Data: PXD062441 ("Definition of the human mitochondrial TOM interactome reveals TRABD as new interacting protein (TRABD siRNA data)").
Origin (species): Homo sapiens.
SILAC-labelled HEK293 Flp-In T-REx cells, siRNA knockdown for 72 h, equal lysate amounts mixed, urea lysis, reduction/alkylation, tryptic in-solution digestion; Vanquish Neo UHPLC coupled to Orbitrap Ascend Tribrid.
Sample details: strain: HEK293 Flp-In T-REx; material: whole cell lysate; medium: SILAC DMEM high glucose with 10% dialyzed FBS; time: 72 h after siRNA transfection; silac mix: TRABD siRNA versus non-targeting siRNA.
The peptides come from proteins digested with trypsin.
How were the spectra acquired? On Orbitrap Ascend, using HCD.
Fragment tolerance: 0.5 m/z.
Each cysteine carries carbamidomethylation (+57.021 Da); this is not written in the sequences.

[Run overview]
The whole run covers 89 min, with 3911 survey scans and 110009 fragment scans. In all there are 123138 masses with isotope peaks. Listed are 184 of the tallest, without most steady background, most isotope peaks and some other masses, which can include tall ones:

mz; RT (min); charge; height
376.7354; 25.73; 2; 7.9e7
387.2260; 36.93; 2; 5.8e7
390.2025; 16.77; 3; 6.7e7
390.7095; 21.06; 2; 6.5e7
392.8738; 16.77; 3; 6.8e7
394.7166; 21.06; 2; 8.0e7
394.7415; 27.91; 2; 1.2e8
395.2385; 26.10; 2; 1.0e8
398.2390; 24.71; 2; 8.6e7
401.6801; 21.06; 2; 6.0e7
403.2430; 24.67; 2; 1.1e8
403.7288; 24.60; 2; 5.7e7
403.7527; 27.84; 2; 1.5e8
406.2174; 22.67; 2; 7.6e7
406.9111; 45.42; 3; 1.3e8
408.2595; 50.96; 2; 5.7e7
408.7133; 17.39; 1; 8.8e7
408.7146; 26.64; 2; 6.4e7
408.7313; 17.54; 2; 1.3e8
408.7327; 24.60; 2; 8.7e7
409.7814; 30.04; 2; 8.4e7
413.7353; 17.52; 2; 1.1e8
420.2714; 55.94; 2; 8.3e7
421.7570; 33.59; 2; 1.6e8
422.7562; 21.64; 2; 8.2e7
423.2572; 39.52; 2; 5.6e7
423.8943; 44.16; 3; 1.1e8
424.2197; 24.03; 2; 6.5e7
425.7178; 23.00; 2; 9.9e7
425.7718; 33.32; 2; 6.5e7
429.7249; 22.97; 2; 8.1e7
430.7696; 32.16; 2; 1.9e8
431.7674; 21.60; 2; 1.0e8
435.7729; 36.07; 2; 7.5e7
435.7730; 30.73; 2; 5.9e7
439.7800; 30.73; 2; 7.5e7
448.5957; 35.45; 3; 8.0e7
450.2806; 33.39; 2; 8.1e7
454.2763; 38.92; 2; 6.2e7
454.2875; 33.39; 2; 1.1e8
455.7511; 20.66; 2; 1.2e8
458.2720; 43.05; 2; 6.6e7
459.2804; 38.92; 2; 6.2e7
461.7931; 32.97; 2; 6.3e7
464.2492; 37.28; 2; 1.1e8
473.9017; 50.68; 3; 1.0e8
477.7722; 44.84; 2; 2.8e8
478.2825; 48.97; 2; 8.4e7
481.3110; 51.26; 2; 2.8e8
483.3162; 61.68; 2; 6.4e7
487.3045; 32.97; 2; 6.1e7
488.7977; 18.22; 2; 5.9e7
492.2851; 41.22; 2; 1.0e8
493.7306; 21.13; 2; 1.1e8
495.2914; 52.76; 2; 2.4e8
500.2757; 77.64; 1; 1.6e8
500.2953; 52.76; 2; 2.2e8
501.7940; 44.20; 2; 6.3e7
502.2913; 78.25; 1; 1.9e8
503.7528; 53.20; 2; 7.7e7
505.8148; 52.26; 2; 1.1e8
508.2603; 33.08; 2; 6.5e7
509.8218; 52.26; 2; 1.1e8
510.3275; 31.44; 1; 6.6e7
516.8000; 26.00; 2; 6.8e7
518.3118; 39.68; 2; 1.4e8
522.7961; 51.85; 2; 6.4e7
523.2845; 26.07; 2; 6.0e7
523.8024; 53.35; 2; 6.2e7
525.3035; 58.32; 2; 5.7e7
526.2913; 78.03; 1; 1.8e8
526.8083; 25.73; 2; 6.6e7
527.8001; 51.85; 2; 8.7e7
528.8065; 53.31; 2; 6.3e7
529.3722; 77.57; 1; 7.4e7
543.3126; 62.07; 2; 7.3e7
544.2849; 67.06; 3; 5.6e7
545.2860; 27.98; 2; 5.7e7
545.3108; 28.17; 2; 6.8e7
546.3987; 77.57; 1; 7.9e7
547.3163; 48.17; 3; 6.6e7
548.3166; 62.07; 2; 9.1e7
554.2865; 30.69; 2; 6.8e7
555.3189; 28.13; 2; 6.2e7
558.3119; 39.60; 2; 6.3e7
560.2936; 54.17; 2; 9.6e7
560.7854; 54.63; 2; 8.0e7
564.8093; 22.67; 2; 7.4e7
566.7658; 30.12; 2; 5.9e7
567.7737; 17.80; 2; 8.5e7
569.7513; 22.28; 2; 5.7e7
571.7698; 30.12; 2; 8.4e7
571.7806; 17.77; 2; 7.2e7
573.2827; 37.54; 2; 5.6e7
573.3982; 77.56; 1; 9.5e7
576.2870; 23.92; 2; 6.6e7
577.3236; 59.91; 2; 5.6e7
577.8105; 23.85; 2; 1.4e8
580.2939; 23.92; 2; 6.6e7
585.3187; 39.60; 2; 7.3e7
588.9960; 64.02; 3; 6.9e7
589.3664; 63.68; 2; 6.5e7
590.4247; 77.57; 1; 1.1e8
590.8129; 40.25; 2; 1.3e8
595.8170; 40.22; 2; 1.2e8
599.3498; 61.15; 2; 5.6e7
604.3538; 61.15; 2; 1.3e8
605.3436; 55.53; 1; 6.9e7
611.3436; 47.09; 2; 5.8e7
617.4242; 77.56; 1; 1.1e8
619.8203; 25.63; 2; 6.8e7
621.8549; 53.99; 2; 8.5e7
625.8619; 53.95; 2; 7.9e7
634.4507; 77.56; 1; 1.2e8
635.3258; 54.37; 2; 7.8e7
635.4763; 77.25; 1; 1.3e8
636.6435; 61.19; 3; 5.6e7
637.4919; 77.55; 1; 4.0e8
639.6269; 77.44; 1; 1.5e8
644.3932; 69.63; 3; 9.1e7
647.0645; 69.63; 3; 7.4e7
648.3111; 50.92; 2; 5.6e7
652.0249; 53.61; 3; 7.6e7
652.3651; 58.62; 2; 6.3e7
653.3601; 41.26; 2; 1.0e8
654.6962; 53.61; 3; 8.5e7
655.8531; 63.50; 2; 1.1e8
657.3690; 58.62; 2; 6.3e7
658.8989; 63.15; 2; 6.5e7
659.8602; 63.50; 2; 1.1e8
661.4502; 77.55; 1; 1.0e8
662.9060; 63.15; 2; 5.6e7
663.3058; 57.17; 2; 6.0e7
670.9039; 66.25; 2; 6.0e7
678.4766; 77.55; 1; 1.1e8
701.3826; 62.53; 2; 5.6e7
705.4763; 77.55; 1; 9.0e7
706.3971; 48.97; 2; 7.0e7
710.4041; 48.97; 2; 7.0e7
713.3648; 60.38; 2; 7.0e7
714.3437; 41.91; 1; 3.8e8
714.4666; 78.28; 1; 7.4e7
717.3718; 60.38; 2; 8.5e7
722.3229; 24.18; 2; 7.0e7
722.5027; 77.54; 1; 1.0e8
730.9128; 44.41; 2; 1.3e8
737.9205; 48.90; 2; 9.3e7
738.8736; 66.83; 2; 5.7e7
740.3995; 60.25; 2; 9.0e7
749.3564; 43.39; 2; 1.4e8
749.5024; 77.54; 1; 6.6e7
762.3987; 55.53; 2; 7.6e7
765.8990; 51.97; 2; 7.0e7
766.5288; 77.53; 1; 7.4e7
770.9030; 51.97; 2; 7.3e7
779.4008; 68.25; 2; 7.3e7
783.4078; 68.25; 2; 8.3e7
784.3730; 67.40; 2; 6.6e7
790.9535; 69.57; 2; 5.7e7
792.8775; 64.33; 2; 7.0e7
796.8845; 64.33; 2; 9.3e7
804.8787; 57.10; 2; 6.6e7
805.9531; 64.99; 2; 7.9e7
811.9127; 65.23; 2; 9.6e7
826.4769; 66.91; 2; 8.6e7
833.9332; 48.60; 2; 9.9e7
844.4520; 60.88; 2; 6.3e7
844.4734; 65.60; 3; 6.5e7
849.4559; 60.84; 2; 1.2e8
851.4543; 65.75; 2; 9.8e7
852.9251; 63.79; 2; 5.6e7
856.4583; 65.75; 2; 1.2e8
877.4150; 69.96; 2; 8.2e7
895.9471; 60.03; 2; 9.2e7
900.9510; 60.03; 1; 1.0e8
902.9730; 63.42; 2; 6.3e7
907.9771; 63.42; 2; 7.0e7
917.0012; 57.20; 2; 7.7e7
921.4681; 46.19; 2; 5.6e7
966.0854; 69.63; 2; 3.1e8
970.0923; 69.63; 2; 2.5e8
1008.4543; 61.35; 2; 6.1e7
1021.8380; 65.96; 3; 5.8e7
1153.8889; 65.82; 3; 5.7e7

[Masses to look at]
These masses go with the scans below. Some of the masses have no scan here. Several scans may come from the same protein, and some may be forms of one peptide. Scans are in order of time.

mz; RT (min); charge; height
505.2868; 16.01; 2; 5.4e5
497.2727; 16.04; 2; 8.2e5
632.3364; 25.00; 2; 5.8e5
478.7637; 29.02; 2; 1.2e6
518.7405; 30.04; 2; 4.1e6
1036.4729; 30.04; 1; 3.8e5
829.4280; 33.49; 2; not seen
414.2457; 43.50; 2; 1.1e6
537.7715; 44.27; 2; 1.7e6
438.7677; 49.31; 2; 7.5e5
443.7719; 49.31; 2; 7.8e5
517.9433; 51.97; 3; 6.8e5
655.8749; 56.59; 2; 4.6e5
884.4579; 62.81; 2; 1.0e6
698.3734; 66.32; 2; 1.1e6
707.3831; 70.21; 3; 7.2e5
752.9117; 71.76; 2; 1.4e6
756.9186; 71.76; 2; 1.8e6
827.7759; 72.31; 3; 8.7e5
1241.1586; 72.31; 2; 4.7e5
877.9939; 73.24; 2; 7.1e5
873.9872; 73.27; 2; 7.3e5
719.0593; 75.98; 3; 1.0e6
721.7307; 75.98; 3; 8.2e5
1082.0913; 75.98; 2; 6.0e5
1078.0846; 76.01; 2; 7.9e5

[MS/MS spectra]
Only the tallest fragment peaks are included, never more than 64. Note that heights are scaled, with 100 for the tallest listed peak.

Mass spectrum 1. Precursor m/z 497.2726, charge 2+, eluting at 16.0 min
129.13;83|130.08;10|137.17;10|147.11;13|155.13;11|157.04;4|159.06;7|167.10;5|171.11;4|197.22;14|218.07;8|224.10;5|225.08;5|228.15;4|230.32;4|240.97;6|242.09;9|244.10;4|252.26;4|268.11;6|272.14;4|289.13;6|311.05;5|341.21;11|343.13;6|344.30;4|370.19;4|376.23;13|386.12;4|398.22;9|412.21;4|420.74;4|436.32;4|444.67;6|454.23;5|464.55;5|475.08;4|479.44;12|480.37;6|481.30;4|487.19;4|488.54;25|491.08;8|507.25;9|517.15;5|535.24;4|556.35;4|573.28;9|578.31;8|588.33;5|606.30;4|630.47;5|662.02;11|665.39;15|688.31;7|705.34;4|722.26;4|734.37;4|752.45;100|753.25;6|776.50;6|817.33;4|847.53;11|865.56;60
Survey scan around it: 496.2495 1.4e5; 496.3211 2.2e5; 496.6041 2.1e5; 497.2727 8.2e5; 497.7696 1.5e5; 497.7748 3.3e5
Peptide call: KLSSAMSAAK
Certainty: 0.99
Protein: Malate dehydrogenase, cytoplasmic (MDH1, P40925)
Assigned peaks: y1-H2O (129.13), y1 (147.11), y2 (218.07), b2-H2O (224.10), b2 (242.09), y3-NH3 (272.14), y3 (289.13), y4 (376.23), b4-H2O (398.22), b5 (487.19), p-H2O^2 (488.54), y5 (507.25), y6 (578.31), y7 (665.39), b7-NH3 (688.31), b7 (705.34), y8-H2O (734.37), y8 (752.45), b8 (776.50), b9 (847.53), y9 (865.56)

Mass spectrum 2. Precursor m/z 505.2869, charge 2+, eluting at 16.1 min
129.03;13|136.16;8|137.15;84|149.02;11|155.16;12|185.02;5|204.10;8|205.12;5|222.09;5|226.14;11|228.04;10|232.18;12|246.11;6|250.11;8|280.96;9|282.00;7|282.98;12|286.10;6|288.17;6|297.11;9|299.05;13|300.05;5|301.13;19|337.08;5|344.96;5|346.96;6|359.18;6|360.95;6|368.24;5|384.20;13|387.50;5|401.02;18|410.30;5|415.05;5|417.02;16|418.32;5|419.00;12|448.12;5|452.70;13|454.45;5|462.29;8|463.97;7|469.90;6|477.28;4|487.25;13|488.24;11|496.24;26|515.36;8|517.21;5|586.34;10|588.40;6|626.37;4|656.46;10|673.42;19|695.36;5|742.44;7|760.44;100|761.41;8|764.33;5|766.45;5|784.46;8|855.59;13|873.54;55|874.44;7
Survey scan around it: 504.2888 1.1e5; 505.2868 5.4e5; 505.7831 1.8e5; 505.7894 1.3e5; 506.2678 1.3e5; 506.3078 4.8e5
Peptide call: K[Label:13C(6)15N(2)]LSSAMSAAK[Label:13C(6)15N(2)]
Certainty: 0.99
Protein: Malate dehydrogenase, cytoplasmic (MDH1, P40925)
Assigned peaks: y1-H2O (137.15), y1 (155.16), y2 (226.14), b2-H2O (232.18), y3 (297.11), y4 (384.20), b5-H2O (477.28), p-H2O^2 (496.24), y5 (515.36), y6 (586.34), b6 (626.37), y7 (673.42), b7-H2O (695.36), y8-H2O (742.44), y8 (760.44), y8 M+1 (761.41), b8-H2O (766.45), b8 (784.46), y9 (873.54), y9 M+1 (874.44)

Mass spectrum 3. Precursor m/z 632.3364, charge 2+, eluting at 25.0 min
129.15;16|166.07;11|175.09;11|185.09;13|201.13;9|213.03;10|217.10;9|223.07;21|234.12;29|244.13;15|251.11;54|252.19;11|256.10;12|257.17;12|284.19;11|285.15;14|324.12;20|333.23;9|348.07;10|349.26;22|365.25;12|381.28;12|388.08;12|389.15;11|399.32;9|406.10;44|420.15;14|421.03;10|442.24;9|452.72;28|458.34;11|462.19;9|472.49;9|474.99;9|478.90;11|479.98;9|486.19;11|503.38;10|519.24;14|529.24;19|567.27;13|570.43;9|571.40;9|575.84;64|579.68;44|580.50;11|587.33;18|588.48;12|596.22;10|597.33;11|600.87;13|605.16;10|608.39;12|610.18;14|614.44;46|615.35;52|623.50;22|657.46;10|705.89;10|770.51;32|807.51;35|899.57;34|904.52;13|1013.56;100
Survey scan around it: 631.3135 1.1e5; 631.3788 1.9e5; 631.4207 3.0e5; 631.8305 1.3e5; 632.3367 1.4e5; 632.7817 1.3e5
Peptide call: LHNELQSGSLR[Label:13C(6)15N(4)]
Certainty: 0.99
Protein: RRP12-like protein (RRP12, Q5JTH9)
Assigned peaks: y1 (185.09), a2 (223.07), b2 (251.11), b3-NH3 (348.07), b3 (365.25), y4 (442.24), y5 (529.24), y10^2 (575.84), p-H2O^2 (623.50), y6 (657.46), y7 (770.51), y8 (899.57), y9 (1013.56)

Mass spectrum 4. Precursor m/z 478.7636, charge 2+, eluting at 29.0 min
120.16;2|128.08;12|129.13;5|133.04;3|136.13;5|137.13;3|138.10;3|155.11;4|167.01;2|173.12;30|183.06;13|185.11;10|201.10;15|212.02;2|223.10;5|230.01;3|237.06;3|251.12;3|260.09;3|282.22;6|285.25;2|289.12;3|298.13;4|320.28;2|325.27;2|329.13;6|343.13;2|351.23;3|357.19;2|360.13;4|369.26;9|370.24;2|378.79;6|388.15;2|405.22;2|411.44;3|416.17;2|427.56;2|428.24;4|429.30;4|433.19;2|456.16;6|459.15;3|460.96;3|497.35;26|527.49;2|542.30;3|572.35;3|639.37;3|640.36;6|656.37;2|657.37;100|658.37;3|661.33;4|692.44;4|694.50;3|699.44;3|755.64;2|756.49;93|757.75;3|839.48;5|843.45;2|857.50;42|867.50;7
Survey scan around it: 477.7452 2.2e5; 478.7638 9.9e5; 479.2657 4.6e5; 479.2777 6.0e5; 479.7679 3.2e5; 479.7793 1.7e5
Peptide call: VTVCQALR[Label:13C(6)15N(4)]
Certainty: 0.99
Protein: RRP12-like protein (RRP12, Q5JTH9)
Assigned peaks: a2 (173.12), b2-H2O (183.06), y1 (185.11), b2 (201.10), b3-H2O (282.22), y3-H2O (351.23), y3 (369.26), y3 M+1 (370.24), y4 (497.35), y5-H2O (639.37), y5-NH3 (640.36), y5 (657.37), y5 M+1 (658.37), y6 (756.49), y7-H2O (839.48), y7 (857.50)

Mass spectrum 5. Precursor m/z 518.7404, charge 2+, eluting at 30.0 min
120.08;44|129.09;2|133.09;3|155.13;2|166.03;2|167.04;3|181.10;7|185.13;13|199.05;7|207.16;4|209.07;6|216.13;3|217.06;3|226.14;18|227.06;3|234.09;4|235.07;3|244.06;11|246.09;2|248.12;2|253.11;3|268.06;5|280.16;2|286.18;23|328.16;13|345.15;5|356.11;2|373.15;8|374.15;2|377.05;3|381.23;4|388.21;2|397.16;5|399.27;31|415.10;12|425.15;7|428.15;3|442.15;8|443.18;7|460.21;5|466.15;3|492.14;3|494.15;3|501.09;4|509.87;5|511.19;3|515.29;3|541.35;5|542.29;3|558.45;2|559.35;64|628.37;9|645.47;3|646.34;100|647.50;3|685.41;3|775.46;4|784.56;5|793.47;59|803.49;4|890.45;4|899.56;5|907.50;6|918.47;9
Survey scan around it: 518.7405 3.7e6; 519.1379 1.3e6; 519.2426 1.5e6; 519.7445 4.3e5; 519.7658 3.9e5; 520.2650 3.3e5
Peptide call: ENFSCLTR[Label:13C(6)15N(4)]
Certainty: 0.99
Protein: Malate dehydrogenase, cytoplasmic (MDH1, P40925)
Assigned peaks: immonium F (120.08), y1 (185.13), a2 (216.13), b2-H2O (226.14), b2 (244.06), y2 (286.18), b3-H2O (373.15), y3-H2O (381.23), y3 (399.27), b4-H2O (460.21), y4-H2O (541.35), y4 (559.35), y5-H2O (628.37), y5 (646.34), y5 M+1 (647.50), y6-H2O (775.46), y6 (793.47), y7-NH3 (890.45), y7 (907.50)

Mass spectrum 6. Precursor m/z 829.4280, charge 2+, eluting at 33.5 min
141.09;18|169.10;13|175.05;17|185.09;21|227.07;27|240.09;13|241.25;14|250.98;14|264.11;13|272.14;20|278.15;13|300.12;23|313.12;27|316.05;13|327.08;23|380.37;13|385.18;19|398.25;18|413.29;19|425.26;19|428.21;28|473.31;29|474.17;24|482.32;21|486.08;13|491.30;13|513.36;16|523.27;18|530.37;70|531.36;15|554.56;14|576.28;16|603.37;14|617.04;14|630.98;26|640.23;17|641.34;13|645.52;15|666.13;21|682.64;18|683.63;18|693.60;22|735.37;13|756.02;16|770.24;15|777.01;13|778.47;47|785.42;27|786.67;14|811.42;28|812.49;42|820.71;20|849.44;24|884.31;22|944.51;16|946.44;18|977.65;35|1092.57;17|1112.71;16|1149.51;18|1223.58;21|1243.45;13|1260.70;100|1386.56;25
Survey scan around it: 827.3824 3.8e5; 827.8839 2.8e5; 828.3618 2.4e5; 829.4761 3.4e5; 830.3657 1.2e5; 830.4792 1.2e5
Peptide call: ASPAAPADGAAPAQPSIR[Label:13C(6)15N(4)]
Certainty: 0.99
Protein: Calmodulin-regulated spectrin-associated protein 3 (CAMSAP3, Q9P1Y5)
Assigned peaks: b2-H2O (141.09), y1 (185.09), b4 (327.08), y3 (385.18), b5 (398.25), y4 (482.32), y13^2 (630.98), y7 (778.47), p-H2O^2 (820.71), y8 (849.44), y10 (977.65), y11 (1092.57), y13 (1260.70)

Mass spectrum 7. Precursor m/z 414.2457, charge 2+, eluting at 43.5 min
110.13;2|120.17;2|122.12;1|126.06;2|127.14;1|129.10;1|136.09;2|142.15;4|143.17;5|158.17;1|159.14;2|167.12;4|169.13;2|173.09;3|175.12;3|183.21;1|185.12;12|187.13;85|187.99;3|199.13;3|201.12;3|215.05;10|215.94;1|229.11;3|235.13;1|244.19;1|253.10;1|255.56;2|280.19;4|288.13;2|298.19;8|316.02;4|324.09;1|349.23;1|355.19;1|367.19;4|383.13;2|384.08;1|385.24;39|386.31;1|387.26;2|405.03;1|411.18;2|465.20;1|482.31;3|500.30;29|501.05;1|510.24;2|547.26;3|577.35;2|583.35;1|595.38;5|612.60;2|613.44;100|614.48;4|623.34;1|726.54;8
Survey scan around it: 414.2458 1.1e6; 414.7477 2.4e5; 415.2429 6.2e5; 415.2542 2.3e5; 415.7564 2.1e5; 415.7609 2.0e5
Peptide call: TLLDSLR[Label:13C(6)15N(4)]
Certainty: 0.99
Protein: RRP12-like protein (RRP12, Q5JTH9)
Assigned peaks: y1-H2O (167.12), y1 (185.12), a2 (187.13), b2 (215.05), y2-H2O (280.19), y2 (298.19), y3-H2O (367.19), y3 (385.24), y3 M+1 (386.31), y4-H2O (482.31), y4 (500.30), y5-H2O (595.38), y5 (613.44), y5 M+1 (614.48), y6 (726.54)

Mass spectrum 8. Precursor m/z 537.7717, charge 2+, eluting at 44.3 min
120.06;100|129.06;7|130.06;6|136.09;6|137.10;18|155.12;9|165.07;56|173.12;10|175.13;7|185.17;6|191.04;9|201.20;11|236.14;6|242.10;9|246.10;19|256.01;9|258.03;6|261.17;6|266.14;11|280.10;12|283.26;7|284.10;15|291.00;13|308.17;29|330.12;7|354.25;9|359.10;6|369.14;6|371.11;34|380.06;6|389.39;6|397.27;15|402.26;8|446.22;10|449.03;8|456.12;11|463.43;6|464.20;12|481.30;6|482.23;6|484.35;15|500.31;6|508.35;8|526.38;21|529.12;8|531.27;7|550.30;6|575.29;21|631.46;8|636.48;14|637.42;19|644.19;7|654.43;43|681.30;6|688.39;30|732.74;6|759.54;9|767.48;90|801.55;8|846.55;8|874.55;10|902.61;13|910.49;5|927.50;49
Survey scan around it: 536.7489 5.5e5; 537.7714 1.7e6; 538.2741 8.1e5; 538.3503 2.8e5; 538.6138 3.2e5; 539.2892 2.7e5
Peptide call: FCIQEIEK[Label:13C(6)15N(2)]
Certainty: 0.99
Protein: RRP12-like protein (RRP12, Q5JTH9)
Assigned peaks: y1-H2O (137.10), y1 (155.12), y2-H2O (266.14), a2 (280.10), y2 (284.10), b2 (308.17), y3 (397.27), y7^2 (464.20), y4-H2O (508.35), y4 (526.38), b4-H2O (531.27), y5 (654.43), y6 (767.48), y7-NH3 (910.49), y7 (927.50)

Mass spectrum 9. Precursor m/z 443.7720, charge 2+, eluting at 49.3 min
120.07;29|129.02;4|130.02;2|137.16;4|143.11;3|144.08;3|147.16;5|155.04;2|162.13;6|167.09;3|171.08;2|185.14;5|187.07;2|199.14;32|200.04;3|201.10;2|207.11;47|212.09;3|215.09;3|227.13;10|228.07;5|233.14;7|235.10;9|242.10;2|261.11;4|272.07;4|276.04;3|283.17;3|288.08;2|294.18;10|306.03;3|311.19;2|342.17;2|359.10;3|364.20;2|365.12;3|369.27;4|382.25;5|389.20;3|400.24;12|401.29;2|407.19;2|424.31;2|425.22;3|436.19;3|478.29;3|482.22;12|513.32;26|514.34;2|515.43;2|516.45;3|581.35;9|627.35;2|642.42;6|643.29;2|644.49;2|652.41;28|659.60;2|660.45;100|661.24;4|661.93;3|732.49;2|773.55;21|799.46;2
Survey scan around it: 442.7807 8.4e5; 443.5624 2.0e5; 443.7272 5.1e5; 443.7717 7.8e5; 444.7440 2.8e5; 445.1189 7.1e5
Peptide call: LLFLQSR[Label:13C(6)15N(4)]
Certainty: 0.99
Protein: Telomere length regulation protein TEL2 homolog (TELO2, Q9Y4R8)
Assigned peaks: immonium F (120.07), y1-H2O (167.09), y1 (185.14), a2 (199.14), b2 (227.13), y2 (272.07), y3-H2O (382.25), y3 (400.24), y3 M+1 (401.29), y4 (513.32), y4 M+1 (514.34), y5-H2O (642.42), y5 (660.45), y6 (773.55)

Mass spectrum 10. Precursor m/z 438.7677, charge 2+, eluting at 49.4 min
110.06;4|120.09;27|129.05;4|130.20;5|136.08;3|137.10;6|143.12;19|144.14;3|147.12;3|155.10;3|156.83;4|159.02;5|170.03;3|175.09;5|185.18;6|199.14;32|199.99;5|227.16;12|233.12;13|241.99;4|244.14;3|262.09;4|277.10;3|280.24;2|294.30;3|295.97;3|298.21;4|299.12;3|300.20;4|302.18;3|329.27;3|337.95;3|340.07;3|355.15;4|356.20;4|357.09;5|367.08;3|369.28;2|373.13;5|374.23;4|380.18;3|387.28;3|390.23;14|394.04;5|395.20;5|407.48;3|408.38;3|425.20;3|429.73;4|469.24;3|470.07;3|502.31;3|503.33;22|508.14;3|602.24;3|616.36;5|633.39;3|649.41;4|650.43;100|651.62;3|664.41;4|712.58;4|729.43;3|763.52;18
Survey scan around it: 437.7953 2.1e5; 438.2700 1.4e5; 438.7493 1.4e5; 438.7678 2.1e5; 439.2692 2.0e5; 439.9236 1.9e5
Against scan 9, this peptide measures about 10.01 Da lighter. Shared peaks include scan 9's b2. Shifted by that mass: scan 9's y1 to 175.09, y2 to 262.09, y3 to 390.23, y4 to 503.33, y5 to 650.43.
Peptide call: LLFLQSR
Certainty: 0.99
Protein: Telomere length regulation protein TEL2 homolog (TELO2, Q9Y4R8)
Assigned peaks: immonium F (120.09), y1 (175.09), a2 (199.14), b2 (227.16), y2-H2O (244.14), y2 (262.09), b3-H2O (356.20), y3 (390.23), y4 (503.33), y5-NH3 (633.39), y5 (650.43), y5 M+1 (651.62), y6 (763.52)

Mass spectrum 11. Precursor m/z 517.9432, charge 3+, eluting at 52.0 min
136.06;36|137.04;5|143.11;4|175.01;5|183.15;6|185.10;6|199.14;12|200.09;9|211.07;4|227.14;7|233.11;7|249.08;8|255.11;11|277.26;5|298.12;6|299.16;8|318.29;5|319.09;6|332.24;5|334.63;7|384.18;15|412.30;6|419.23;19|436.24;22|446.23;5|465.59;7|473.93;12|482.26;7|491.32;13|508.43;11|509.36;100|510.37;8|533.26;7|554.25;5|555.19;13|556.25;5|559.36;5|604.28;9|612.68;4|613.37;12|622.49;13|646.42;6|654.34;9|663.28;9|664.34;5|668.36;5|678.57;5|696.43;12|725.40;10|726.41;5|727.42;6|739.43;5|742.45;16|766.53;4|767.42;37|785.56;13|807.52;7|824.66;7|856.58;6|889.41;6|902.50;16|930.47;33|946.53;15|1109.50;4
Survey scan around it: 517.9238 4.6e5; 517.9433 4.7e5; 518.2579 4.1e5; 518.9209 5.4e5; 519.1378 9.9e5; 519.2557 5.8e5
Peptide call: GR[Label:13C(6)15N(4)]PDPYAYIPLNR[Label:13C(6)15N(4)]
Certainty: 0.99
Protein: RRP12-like protein (RRP12, Q5JTH9)
Assigned peaks: immonium Y (136.06), y1 (185.10), y4^2 (255.11), y2 (299.16), b7^2 (384.18), y3 (412.30), b4-NH3 (419.23), b4 (436.24), y4-H2O (491.32), y4 (509.36), b5 (533.26), y5 (622.49), b6 (696.43), b7 (767.42), y6 (785.56), y7 (856.58), a8 (902.50), b8 (930.47)

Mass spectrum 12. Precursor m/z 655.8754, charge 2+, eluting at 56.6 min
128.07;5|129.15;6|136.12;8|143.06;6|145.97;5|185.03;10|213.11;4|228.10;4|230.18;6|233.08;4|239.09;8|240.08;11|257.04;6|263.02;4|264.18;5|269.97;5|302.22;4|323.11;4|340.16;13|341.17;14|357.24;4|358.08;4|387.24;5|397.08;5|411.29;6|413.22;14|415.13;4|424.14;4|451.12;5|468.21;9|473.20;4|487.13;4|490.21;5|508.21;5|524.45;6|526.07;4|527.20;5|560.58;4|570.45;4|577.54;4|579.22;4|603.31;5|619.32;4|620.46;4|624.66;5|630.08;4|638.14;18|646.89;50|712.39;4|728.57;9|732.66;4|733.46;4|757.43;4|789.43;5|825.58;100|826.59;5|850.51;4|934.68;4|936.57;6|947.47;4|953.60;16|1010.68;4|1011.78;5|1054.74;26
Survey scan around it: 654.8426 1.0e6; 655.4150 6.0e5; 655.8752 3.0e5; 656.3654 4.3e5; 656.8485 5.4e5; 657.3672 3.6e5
Peptide call: QQTQPGFILLR[Label:13C(6)15N(4)]
Certainty: 0.99
Protein: Telomere length regulation protein TEL2 homolog (TELO2, Q9Y4R8)
Assigned peaks: y1 (185.03), b2-H2O (239.09), b2-NH3 (240.08), b3-H2O (340.16), b3-NH3 (341.17), y3 (411.29), y7^2 (413.22), b4-H2O (468.21), y4 (524.45), p-H2O^2 (646.89), y6 (728.57), y7 (825.58), y7 M+1 (826.59), y8-NH3 (936.57), y8 (953.60), y9 (1054.74)

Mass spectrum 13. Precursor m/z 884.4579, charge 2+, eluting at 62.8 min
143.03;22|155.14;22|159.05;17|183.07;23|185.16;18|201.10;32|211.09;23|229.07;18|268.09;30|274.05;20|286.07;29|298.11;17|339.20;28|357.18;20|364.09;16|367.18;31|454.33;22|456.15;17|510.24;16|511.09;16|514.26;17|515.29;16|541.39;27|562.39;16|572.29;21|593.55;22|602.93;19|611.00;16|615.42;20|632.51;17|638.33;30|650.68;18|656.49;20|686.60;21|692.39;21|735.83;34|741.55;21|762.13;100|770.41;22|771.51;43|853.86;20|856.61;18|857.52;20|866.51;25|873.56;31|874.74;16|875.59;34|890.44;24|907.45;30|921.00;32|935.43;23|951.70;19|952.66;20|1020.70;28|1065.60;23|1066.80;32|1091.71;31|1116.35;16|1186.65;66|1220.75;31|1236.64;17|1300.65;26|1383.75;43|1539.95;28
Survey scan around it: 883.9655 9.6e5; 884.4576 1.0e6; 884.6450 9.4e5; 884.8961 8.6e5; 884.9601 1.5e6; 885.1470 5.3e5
Peptide call: EVGVYEALK[Label:13C(6)15N(2)]DDSWLK[Label:13C(6)15N(2)]
Certainty: 0.99
Protein: Malate dehydrogenase, cytoplasmic (MDH1, P40925)
Assigned peaks: y1 (155.14), immonium W (159.05), a2 (201.10), b2-H2O (211.09), b2 (229.07), y2 (268.09), b3 (286.07), a4 (357.18), b4-H2O (367.18), y3 (454.33), y4 (541.39), y10^2 (611.00), y5-H2O (638.33), y5 (656.49), y11^2 (692.39), y13^2 (770.41), y6 (771.51), p-H2O^2 (875.59), y7-NH3 (890.44), y7 (907.45), y8 (1020.70), y9 (1091.71), y10 (1220.75), y11 (1383.75), y13 (1539.95)

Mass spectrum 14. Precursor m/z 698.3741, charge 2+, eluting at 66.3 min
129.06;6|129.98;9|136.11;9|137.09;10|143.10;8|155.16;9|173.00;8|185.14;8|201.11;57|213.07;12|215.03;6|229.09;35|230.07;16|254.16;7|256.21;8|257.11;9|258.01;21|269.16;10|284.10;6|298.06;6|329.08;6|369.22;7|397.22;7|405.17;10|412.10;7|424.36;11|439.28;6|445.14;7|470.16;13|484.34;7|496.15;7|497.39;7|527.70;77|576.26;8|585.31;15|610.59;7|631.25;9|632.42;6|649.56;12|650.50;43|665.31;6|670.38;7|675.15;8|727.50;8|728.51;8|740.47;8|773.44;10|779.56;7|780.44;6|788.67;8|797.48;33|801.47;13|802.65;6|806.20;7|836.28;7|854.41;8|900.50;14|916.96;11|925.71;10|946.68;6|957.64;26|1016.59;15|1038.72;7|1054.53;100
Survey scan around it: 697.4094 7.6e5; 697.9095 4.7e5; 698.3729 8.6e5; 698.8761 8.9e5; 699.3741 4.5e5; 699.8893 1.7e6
Peptide call: DLLPCFPEGLVK[Label:13C(6)15N(2)]
Certainty: 0.99
Protein: RRP12-like protein (RRP12, Q5JTH9)
Assigned peaks: y1-H2O (137.09), y1 (155.16), a2 (201.11), b2 (229.09), y2 (254.16), y4 (424.36), b4 (439.28), y9^2 (527.70), y6 (650.50), b6-H2O (728.51), y7-H2O (779.56), y7 (797.48), y8 (957.64), y9 (1054.53)

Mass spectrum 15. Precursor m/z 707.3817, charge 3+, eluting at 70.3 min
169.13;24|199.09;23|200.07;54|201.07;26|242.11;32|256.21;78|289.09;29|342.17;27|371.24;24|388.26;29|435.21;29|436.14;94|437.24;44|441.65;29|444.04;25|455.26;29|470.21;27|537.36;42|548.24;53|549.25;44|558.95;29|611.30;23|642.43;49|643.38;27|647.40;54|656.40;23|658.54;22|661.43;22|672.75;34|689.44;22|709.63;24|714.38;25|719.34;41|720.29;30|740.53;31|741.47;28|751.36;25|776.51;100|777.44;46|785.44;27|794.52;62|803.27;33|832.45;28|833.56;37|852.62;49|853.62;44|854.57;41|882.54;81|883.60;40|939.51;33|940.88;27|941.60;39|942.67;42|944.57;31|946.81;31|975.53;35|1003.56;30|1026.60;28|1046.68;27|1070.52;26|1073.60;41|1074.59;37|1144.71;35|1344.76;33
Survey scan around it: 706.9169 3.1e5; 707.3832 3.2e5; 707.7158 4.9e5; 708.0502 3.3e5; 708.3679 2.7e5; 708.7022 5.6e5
Peptide call: NICQFLVEIGLAK[Label:13C(6)15N(2)]DDQLK[Label:13C(6)15N(2)]
Certainty: 0.98
Protein: Eukaryotic translation initiation factor 1 (EIF1, P41567)
Assigned peaks: a2 (200.07), y4^2 (256.21), b3-NH3 (371.24), b3 (388.26), y10^2 (558.95), y12^2 (672.75), b6 (776.51), b6 M+1 (777.44), y14^2 (803.27), y7 (833.56), y16^2 or y8 (946.81), y9 or y17^2 (1003.56), y12 (1344.76)

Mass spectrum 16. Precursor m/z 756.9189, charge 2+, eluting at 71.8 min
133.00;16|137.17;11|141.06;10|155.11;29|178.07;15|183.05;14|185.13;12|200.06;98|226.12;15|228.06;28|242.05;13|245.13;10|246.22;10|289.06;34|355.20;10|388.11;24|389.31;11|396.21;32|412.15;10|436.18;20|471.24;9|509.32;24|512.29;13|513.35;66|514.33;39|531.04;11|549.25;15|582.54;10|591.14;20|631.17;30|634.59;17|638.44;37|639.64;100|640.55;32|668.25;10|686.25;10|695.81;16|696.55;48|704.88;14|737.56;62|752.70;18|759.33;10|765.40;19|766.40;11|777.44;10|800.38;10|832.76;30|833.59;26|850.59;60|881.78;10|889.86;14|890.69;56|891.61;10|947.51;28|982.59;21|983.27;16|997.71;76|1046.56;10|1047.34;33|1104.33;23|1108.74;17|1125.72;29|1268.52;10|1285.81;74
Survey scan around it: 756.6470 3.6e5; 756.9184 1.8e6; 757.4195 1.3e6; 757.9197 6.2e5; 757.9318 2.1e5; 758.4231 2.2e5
Against scan 15, this peptide measures about 607.30 Da lighter. Recurring here: that scan's b3. Moved by the same mass: scan 15's y7 to 226.12 (y2 here), y12 to 737.56 (y7 here).
Peptide call: NICQFLVEIGLAK[Label:13C(6)15N(2)]
Certainty: 0.99
Protein: Eukaryotic translation initiation factor 1 (EIF1, P41567)
Assigned peaks: y1-H2O (137.17), y1 (155.11), a2 (200.06), y2 (226.12), b2 (228.06), b3 (388.11), y4 (396.21), y5 (509.32), y6 (638.44), y7 (737.56), b6-NH3 (759.33), y8 (850.59), y9 (997.71), y10-NH3 (1108.74), y10 (1125.72), y11 (1285.81)

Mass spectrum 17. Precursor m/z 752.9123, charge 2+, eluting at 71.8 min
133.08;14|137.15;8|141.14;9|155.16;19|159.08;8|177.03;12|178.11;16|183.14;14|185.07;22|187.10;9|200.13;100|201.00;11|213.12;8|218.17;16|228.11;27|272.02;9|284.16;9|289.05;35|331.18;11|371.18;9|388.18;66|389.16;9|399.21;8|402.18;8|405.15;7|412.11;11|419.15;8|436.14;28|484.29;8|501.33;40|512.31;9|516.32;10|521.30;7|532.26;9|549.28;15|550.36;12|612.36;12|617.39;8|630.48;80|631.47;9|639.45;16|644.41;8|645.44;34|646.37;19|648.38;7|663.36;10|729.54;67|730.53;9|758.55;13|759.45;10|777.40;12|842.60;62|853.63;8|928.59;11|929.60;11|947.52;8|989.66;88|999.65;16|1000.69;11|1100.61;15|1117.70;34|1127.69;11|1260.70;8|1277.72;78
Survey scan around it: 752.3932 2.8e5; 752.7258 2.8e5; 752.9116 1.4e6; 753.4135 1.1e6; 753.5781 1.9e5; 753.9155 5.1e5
Against scan 16, the neutral mass is about 8.01 Da lighter. Shared peaks include scan 16's b2 and b3. Shifted by that mass: scan 16's y2 to 218.17, y5 to 501.33, y6 to 630.48, y7 to 729.54, y8 to 842.60.
Peptide call: NICQFLVEIGLAK
Certainty: 0.99
Protein: Eukaryotic translation initiation factor 1 (EIF1, P41567)
Assigned peaks: a2 (200.13), y2 (218.17), b2 (228.11), y3 (331.18), b3-NH3 (371.18), b3 (388.18), b3 M+1 (389.16), y5-NH3 (484.29), y5 (501.33), b4 (516.32), y6-H2O (612.36), y6 (630.48), y6 M+1 (631.47), y11^2 (639.45), b5-H2O (645.44), b5 (663.36), y7 (729.54), y7 M+1 (730.53), y8 (842.60), y9 (989.66), b9-NH3 (1100.61), y10 (1117.70), y11-NH3 (1260.70), y11 (1277.72)

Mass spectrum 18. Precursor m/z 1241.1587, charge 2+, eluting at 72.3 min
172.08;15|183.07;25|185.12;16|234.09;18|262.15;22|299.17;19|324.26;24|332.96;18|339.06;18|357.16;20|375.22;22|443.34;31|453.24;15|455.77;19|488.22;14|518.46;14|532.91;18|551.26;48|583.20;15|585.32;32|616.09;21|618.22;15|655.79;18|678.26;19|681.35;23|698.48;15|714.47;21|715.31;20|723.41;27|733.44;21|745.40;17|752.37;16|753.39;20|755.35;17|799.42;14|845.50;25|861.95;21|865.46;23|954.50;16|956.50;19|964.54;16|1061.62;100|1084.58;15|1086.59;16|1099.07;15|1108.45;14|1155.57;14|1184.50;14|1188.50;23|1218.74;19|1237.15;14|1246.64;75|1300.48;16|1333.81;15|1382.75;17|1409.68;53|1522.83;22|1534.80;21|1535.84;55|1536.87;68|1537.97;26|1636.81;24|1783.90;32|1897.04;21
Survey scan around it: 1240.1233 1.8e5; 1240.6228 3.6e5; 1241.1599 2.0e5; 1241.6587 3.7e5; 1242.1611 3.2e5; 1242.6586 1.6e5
Peptide call: NFLPILFNLYGQPVAAGDTPAPR[Label:13C(6)15N(4)]
Certainty: 0.99
Protein: RRP12-like protein (RRP12, Q5JTH9)
Assigned peaks: y1 (185.12), a2 (234.09), b2 (262.15), b3-H2O (357.16), b3 (375.22), y5 (551.26), b5 (585.32), b6-NH3 (681.35), b6 (698.48), y7 (723.41), b7 (845.50), y9 (865.46), y10 (964.54), y11 (1061.62), b10-NH3 (1218.74), y13 (1246.64), y14 (1409.68), y15 (1522.83), y16 (1636.81), y17 (1783.90), y18 (1897.04)

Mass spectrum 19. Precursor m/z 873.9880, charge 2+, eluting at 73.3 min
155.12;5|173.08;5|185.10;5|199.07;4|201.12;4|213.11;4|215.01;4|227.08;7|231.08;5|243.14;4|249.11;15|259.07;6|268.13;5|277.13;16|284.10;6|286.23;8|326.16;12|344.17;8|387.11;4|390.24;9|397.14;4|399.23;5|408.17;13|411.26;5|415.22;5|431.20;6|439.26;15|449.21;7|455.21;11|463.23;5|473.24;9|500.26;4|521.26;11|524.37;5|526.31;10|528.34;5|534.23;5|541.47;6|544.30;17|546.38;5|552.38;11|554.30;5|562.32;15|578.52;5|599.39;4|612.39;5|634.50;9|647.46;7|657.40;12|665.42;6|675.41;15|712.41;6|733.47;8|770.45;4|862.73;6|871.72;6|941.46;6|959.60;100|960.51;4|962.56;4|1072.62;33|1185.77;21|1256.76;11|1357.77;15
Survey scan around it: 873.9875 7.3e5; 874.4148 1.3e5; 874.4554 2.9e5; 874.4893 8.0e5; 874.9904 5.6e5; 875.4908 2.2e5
Peptide call: EFITALIPEVILCTK
Certainty: 0.99
Protein: RRP12-like protein (RRP12, Q5JTH9)
Assigned peaks: y2-NH3 (231.08), a2 (249.11), b2-H2O (259.07), b2 (277.13), b3 (390.24), y3 (408.17), a4 (463.23), b4-H2O (473.24), y4 (521.26), a5 (534.23), b5-H2O (544.30), b5 (562.32), y5 (634.50), a6 (647.46), b6-H2O (657.40), b6 (675.41), y6 (733.47), b7-H2O (770.45), y8-H2O (941.46), y8 (959.60), y8 M+1 (960.51), y9 (1072.62), y10 (1185.77), y11 (1256.76), y12 (1357.77)

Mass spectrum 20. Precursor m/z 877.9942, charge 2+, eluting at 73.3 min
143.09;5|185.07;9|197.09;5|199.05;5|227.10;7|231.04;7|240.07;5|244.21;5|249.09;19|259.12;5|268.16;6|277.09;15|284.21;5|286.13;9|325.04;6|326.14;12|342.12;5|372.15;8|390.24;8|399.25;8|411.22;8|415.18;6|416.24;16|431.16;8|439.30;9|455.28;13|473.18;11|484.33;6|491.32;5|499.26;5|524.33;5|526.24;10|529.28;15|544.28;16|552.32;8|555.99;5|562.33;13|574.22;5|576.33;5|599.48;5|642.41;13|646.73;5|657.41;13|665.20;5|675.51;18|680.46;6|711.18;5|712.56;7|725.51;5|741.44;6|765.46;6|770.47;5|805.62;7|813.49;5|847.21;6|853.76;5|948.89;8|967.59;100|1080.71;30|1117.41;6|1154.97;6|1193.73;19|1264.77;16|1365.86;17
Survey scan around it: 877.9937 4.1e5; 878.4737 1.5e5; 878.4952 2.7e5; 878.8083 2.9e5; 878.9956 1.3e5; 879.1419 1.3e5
Compared with scan 19, this peptide measures about 8.01 Da heavier. The peaks in common include scan 19's b2, b3, b5 and b6. Shifted by that mass: that scan's y3 to 416.24, y4 to 529.28, y5 to 642.41, y6 to 741.44, y8 to 967.59.
Peptide call: EFITALIPEVILCTK[Label:13C(6)15N(2)]
Certainty: 0.99
Protein: RRP12-like protein (RRP12, Q5JTH9)
Assigned peaks: a2 (249.09), b2-H2O (259.12), b2 (277.09), b3-H2O (372.15), b3 (390.24), y3-NH3 (399.25), y3 (416.24), b4-H2O (473.18), y8^2 (484.33), b4 (491.32), y4 (529.28), b5-H2O (544.28), b5 (562.33), y5 (642.41), b6-H2O (657.41), b6 (675.51), y6 (741.44), b7-H2O (770.47), y14^2 (813.49), y8 (967.59), y9 (1080.71), y10 (1193.73), y11 (1264.77), y12 (1365.86)

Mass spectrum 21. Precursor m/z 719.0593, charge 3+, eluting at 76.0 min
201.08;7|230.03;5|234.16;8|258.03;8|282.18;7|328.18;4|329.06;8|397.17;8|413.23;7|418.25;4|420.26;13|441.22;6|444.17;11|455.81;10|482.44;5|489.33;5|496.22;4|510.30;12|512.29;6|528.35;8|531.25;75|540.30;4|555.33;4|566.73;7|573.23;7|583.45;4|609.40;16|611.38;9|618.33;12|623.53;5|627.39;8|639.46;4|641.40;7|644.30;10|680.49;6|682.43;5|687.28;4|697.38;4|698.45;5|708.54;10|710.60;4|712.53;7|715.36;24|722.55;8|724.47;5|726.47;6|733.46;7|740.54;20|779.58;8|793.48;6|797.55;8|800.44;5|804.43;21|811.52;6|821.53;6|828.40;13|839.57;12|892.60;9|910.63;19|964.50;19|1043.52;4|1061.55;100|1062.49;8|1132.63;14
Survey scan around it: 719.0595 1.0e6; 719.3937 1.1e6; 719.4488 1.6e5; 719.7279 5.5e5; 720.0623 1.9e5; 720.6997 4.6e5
Peptide call: LSVLDLVVALAPCADEAAISK
Certainty: 0.99
Protein: RRP12-like protein (RRP12, Q5JTH9)
Assigned peaks: b2 (201.08), y2 (234.16), b3-H2O (282.18), b4 (413.23), y4 (418.25), b9^2 (455.81), y5 (489.33), b5-H2O (510.30), b5 (528.35), y10^2 (531.25), y11^2 (566.73), y6 (618.33), b6 (641.40), y14^2 (708.54), y7-H2O (715.36), b7-H2O (722.55), y7 (733.46), b7 (740.54), y8 (804.43), b8-H2O (821.53), b8 (839.57), b9-H2O (892.60), b9 (910.63), y9 (964.50), y10-H2O (1043.52), y10 (1061.55), y10 M+1 (1062.49), y11 (1132.63)

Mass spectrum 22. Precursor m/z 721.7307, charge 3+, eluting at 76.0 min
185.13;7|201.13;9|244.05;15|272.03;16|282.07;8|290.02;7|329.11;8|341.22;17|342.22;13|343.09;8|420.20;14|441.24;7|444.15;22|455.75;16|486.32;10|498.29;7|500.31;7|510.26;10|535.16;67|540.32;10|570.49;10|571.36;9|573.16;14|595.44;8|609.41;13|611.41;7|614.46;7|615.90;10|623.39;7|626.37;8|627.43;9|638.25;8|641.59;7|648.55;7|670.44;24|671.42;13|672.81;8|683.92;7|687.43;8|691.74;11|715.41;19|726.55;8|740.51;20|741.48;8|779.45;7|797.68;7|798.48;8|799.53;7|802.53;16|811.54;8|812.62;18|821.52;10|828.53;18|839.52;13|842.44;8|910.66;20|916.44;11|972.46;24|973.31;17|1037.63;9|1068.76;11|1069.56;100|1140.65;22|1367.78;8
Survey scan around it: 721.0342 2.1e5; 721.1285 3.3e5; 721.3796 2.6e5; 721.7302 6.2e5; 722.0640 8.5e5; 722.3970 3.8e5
Relative to scan 21, this peptide measures about 8.01 Da heavier. Shared peaks include that scan's b2, b6, b7, b8 and b9. Moved by the same mass, divided by the ion's charge: that scan's y6 to 626.37, y8 to 812.62, y9 to 972.46, y10 to 1069.56, y10^2 to 535.16.
Peptide call: LSVLDLVVALAPCADEAAISK[Label:13C(6)15N(2)]
Certainty: 0.99
Protein: RRP12-like protein (RRP12, Q5JTH9)
Assigned peaks: b2 (201.13), a5 (500.31), b5-H2O (510.26), y10^2 (535.16), y6-NH3 (609.41), b6-H2O (623.39), y6 (626.37), y12^2 (627.43), b6 (641.59), b7 (740.51), a8 (811.54), y8 (812.62), b8-H2O (821.52), b8 (839.52), b9 (910.66), y9 (972.46), y9 M+1 (973.31), y10 (1069.56), y11 (1140.65)

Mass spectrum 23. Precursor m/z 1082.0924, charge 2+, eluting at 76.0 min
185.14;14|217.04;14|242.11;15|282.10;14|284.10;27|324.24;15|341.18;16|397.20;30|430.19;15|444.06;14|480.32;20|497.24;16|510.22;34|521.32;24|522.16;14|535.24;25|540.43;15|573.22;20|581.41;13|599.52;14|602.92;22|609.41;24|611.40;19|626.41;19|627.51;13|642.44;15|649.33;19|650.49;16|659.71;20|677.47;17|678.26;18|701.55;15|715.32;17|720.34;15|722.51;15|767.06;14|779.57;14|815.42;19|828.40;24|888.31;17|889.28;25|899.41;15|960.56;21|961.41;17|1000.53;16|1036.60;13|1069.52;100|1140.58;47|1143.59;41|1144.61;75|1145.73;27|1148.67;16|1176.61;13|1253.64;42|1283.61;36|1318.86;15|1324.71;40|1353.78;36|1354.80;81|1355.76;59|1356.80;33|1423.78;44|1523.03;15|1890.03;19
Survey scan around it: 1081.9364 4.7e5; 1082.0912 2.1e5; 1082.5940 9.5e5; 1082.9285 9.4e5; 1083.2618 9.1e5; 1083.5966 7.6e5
Same neutral mass as scan 22, in a different charge state and at about the same time. Recurring here: that scan's y6, y10, y10^2 and y11.
Peptide call: LSVLDLVVALAPCADEAAISK[Label:13C(6)15N(2)]
Certainty: 0.90
Protein: RRP12-like protein (RRP12, Q5JTH9)
Assigned peaks: y2 (242.11), b3-H2O (282.10), y5-NH3 (480.32), y5 (497.24), b5-H2O (510.22), y10^2 (535.24), y6-NH3 (609.41), y6 (626.41), b7-H2O (722.51), y10 (1069.52), y11 (1140.58), y12 (1253.64), y13 (1324.71), y14 (1423.78)

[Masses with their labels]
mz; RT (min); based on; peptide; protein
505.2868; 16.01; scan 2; K[Label:13C(6)15N(2)]LSSAMSAAK[Label:13C(6)15N(2)]; MDH1
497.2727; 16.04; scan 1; KLSSAMSAAK; MDH1
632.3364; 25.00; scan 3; LHNELQSGSLR[Label:13C(6)15N(4)]; RRP12
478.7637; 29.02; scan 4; VTVCQALR[Label:13C(6)15N(4)]; RRP12
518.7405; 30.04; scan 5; ENFSCLTR[Label:13C(6)15N(4)]; MDH1
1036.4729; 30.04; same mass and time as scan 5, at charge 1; ENFSCLTR[Label:13C(6)15N(4)]; MDH1
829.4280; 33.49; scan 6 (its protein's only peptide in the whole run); ASPAAPADGAAPAQPSIR[Label:13C(6)15N(4)]; CAMSAP3 (rests on one peptide)
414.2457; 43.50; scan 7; TLLDSLR[Label:13C(6)15N(4)]; RRP12
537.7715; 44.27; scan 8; FCIQEIEK[Label:13C(6)15N(2)]; RRP12
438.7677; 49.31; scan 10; LLFLQSR; TELO2
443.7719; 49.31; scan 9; LLFLQSR[Label:13C(6)15N(4)]; TELO2
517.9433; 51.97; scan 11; GR[Label:13C(6)15N(4)]PDPYAYIPLNR[Label:13C(6)15N(4)]; RRP12
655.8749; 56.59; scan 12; QQTQPGFILLR[Label:13C(6)15N(4)]; TELO2
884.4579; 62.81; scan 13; EVGVYEALK[Label:13C(6)15N(2)]DDSWLK[Label:13C(6)15N(2)]; MDH1
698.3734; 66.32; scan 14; DLLPCFPEGLVK[Label:13C(6)15N(2)]; RRP12
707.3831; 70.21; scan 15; NICQFLVEIGLAK[Label:13C(6)15N(2)]DDQLK[Label:13C(6)15N(2)]; EIF1
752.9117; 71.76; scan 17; NICQFLVEIGLAK; EIF1
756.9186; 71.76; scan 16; NICQFLVEIGLAK[Label:13C(6)15N(2)]; EIF1
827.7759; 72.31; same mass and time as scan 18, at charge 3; NFLPILFNLYGQPVAAGDTPAPR[Label:13C(6)15N(4)]; RRP12
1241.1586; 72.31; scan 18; NFLPILFNLYGQPVAAGDTPAPR[Label:13C(6)15N(4)]; RRP12
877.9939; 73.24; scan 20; EFITALIPEVILCTK[Label:13C(6)15N(2)]; RRP12
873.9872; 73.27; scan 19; EFITALIPEVILCTK; RRP12
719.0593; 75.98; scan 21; LSVLDLVVALAPCADEAAISK; RRP12
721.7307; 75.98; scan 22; LSVLDLVVALAPCADEAAISK[Label:13C(6)15N(2)]; RRP12
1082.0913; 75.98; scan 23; LSVLDLVVALAPCADEAAISK[Label:13C(6)15N(2)]; RRP12
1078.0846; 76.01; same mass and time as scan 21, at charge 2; LSVLDLVVALAPCADEAAISK; RRP12

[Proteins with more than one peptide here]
- Scans 1, 2, 5 and 13: 3 peptides of Malate dehydrogenase, cytoplasmic (MDH1, P40925). These scans cover residues 150-157, 206-220 and 239-248 of its 334 residues.
- Scans 3, 4, 7, 8, 11, 14, 18, 19, 20, 21, 22 and 23: 9 peptides of RRP12-like protein (RRP12, Q5JTH9). These scans cover residues 58-68, 287-294, 313-324, 659-666, 688-710, 751-771, 820-826, 853-867 and 1246-1258 of its 1297 residues.
- Scans 9, 10 and 12: 2 peptides of Telomere length regulation protein TEL2 homolog (TELO2, Q9Y4R8). These scans cover residues 143-153 and 303-309 of its 837 residues.
- Scans 15, 16 and 17: 2 peptides of Eukaryotic translation initiation factor 1 (EIF1, P41567). These scans cover residues 92-109 of its 113 residues.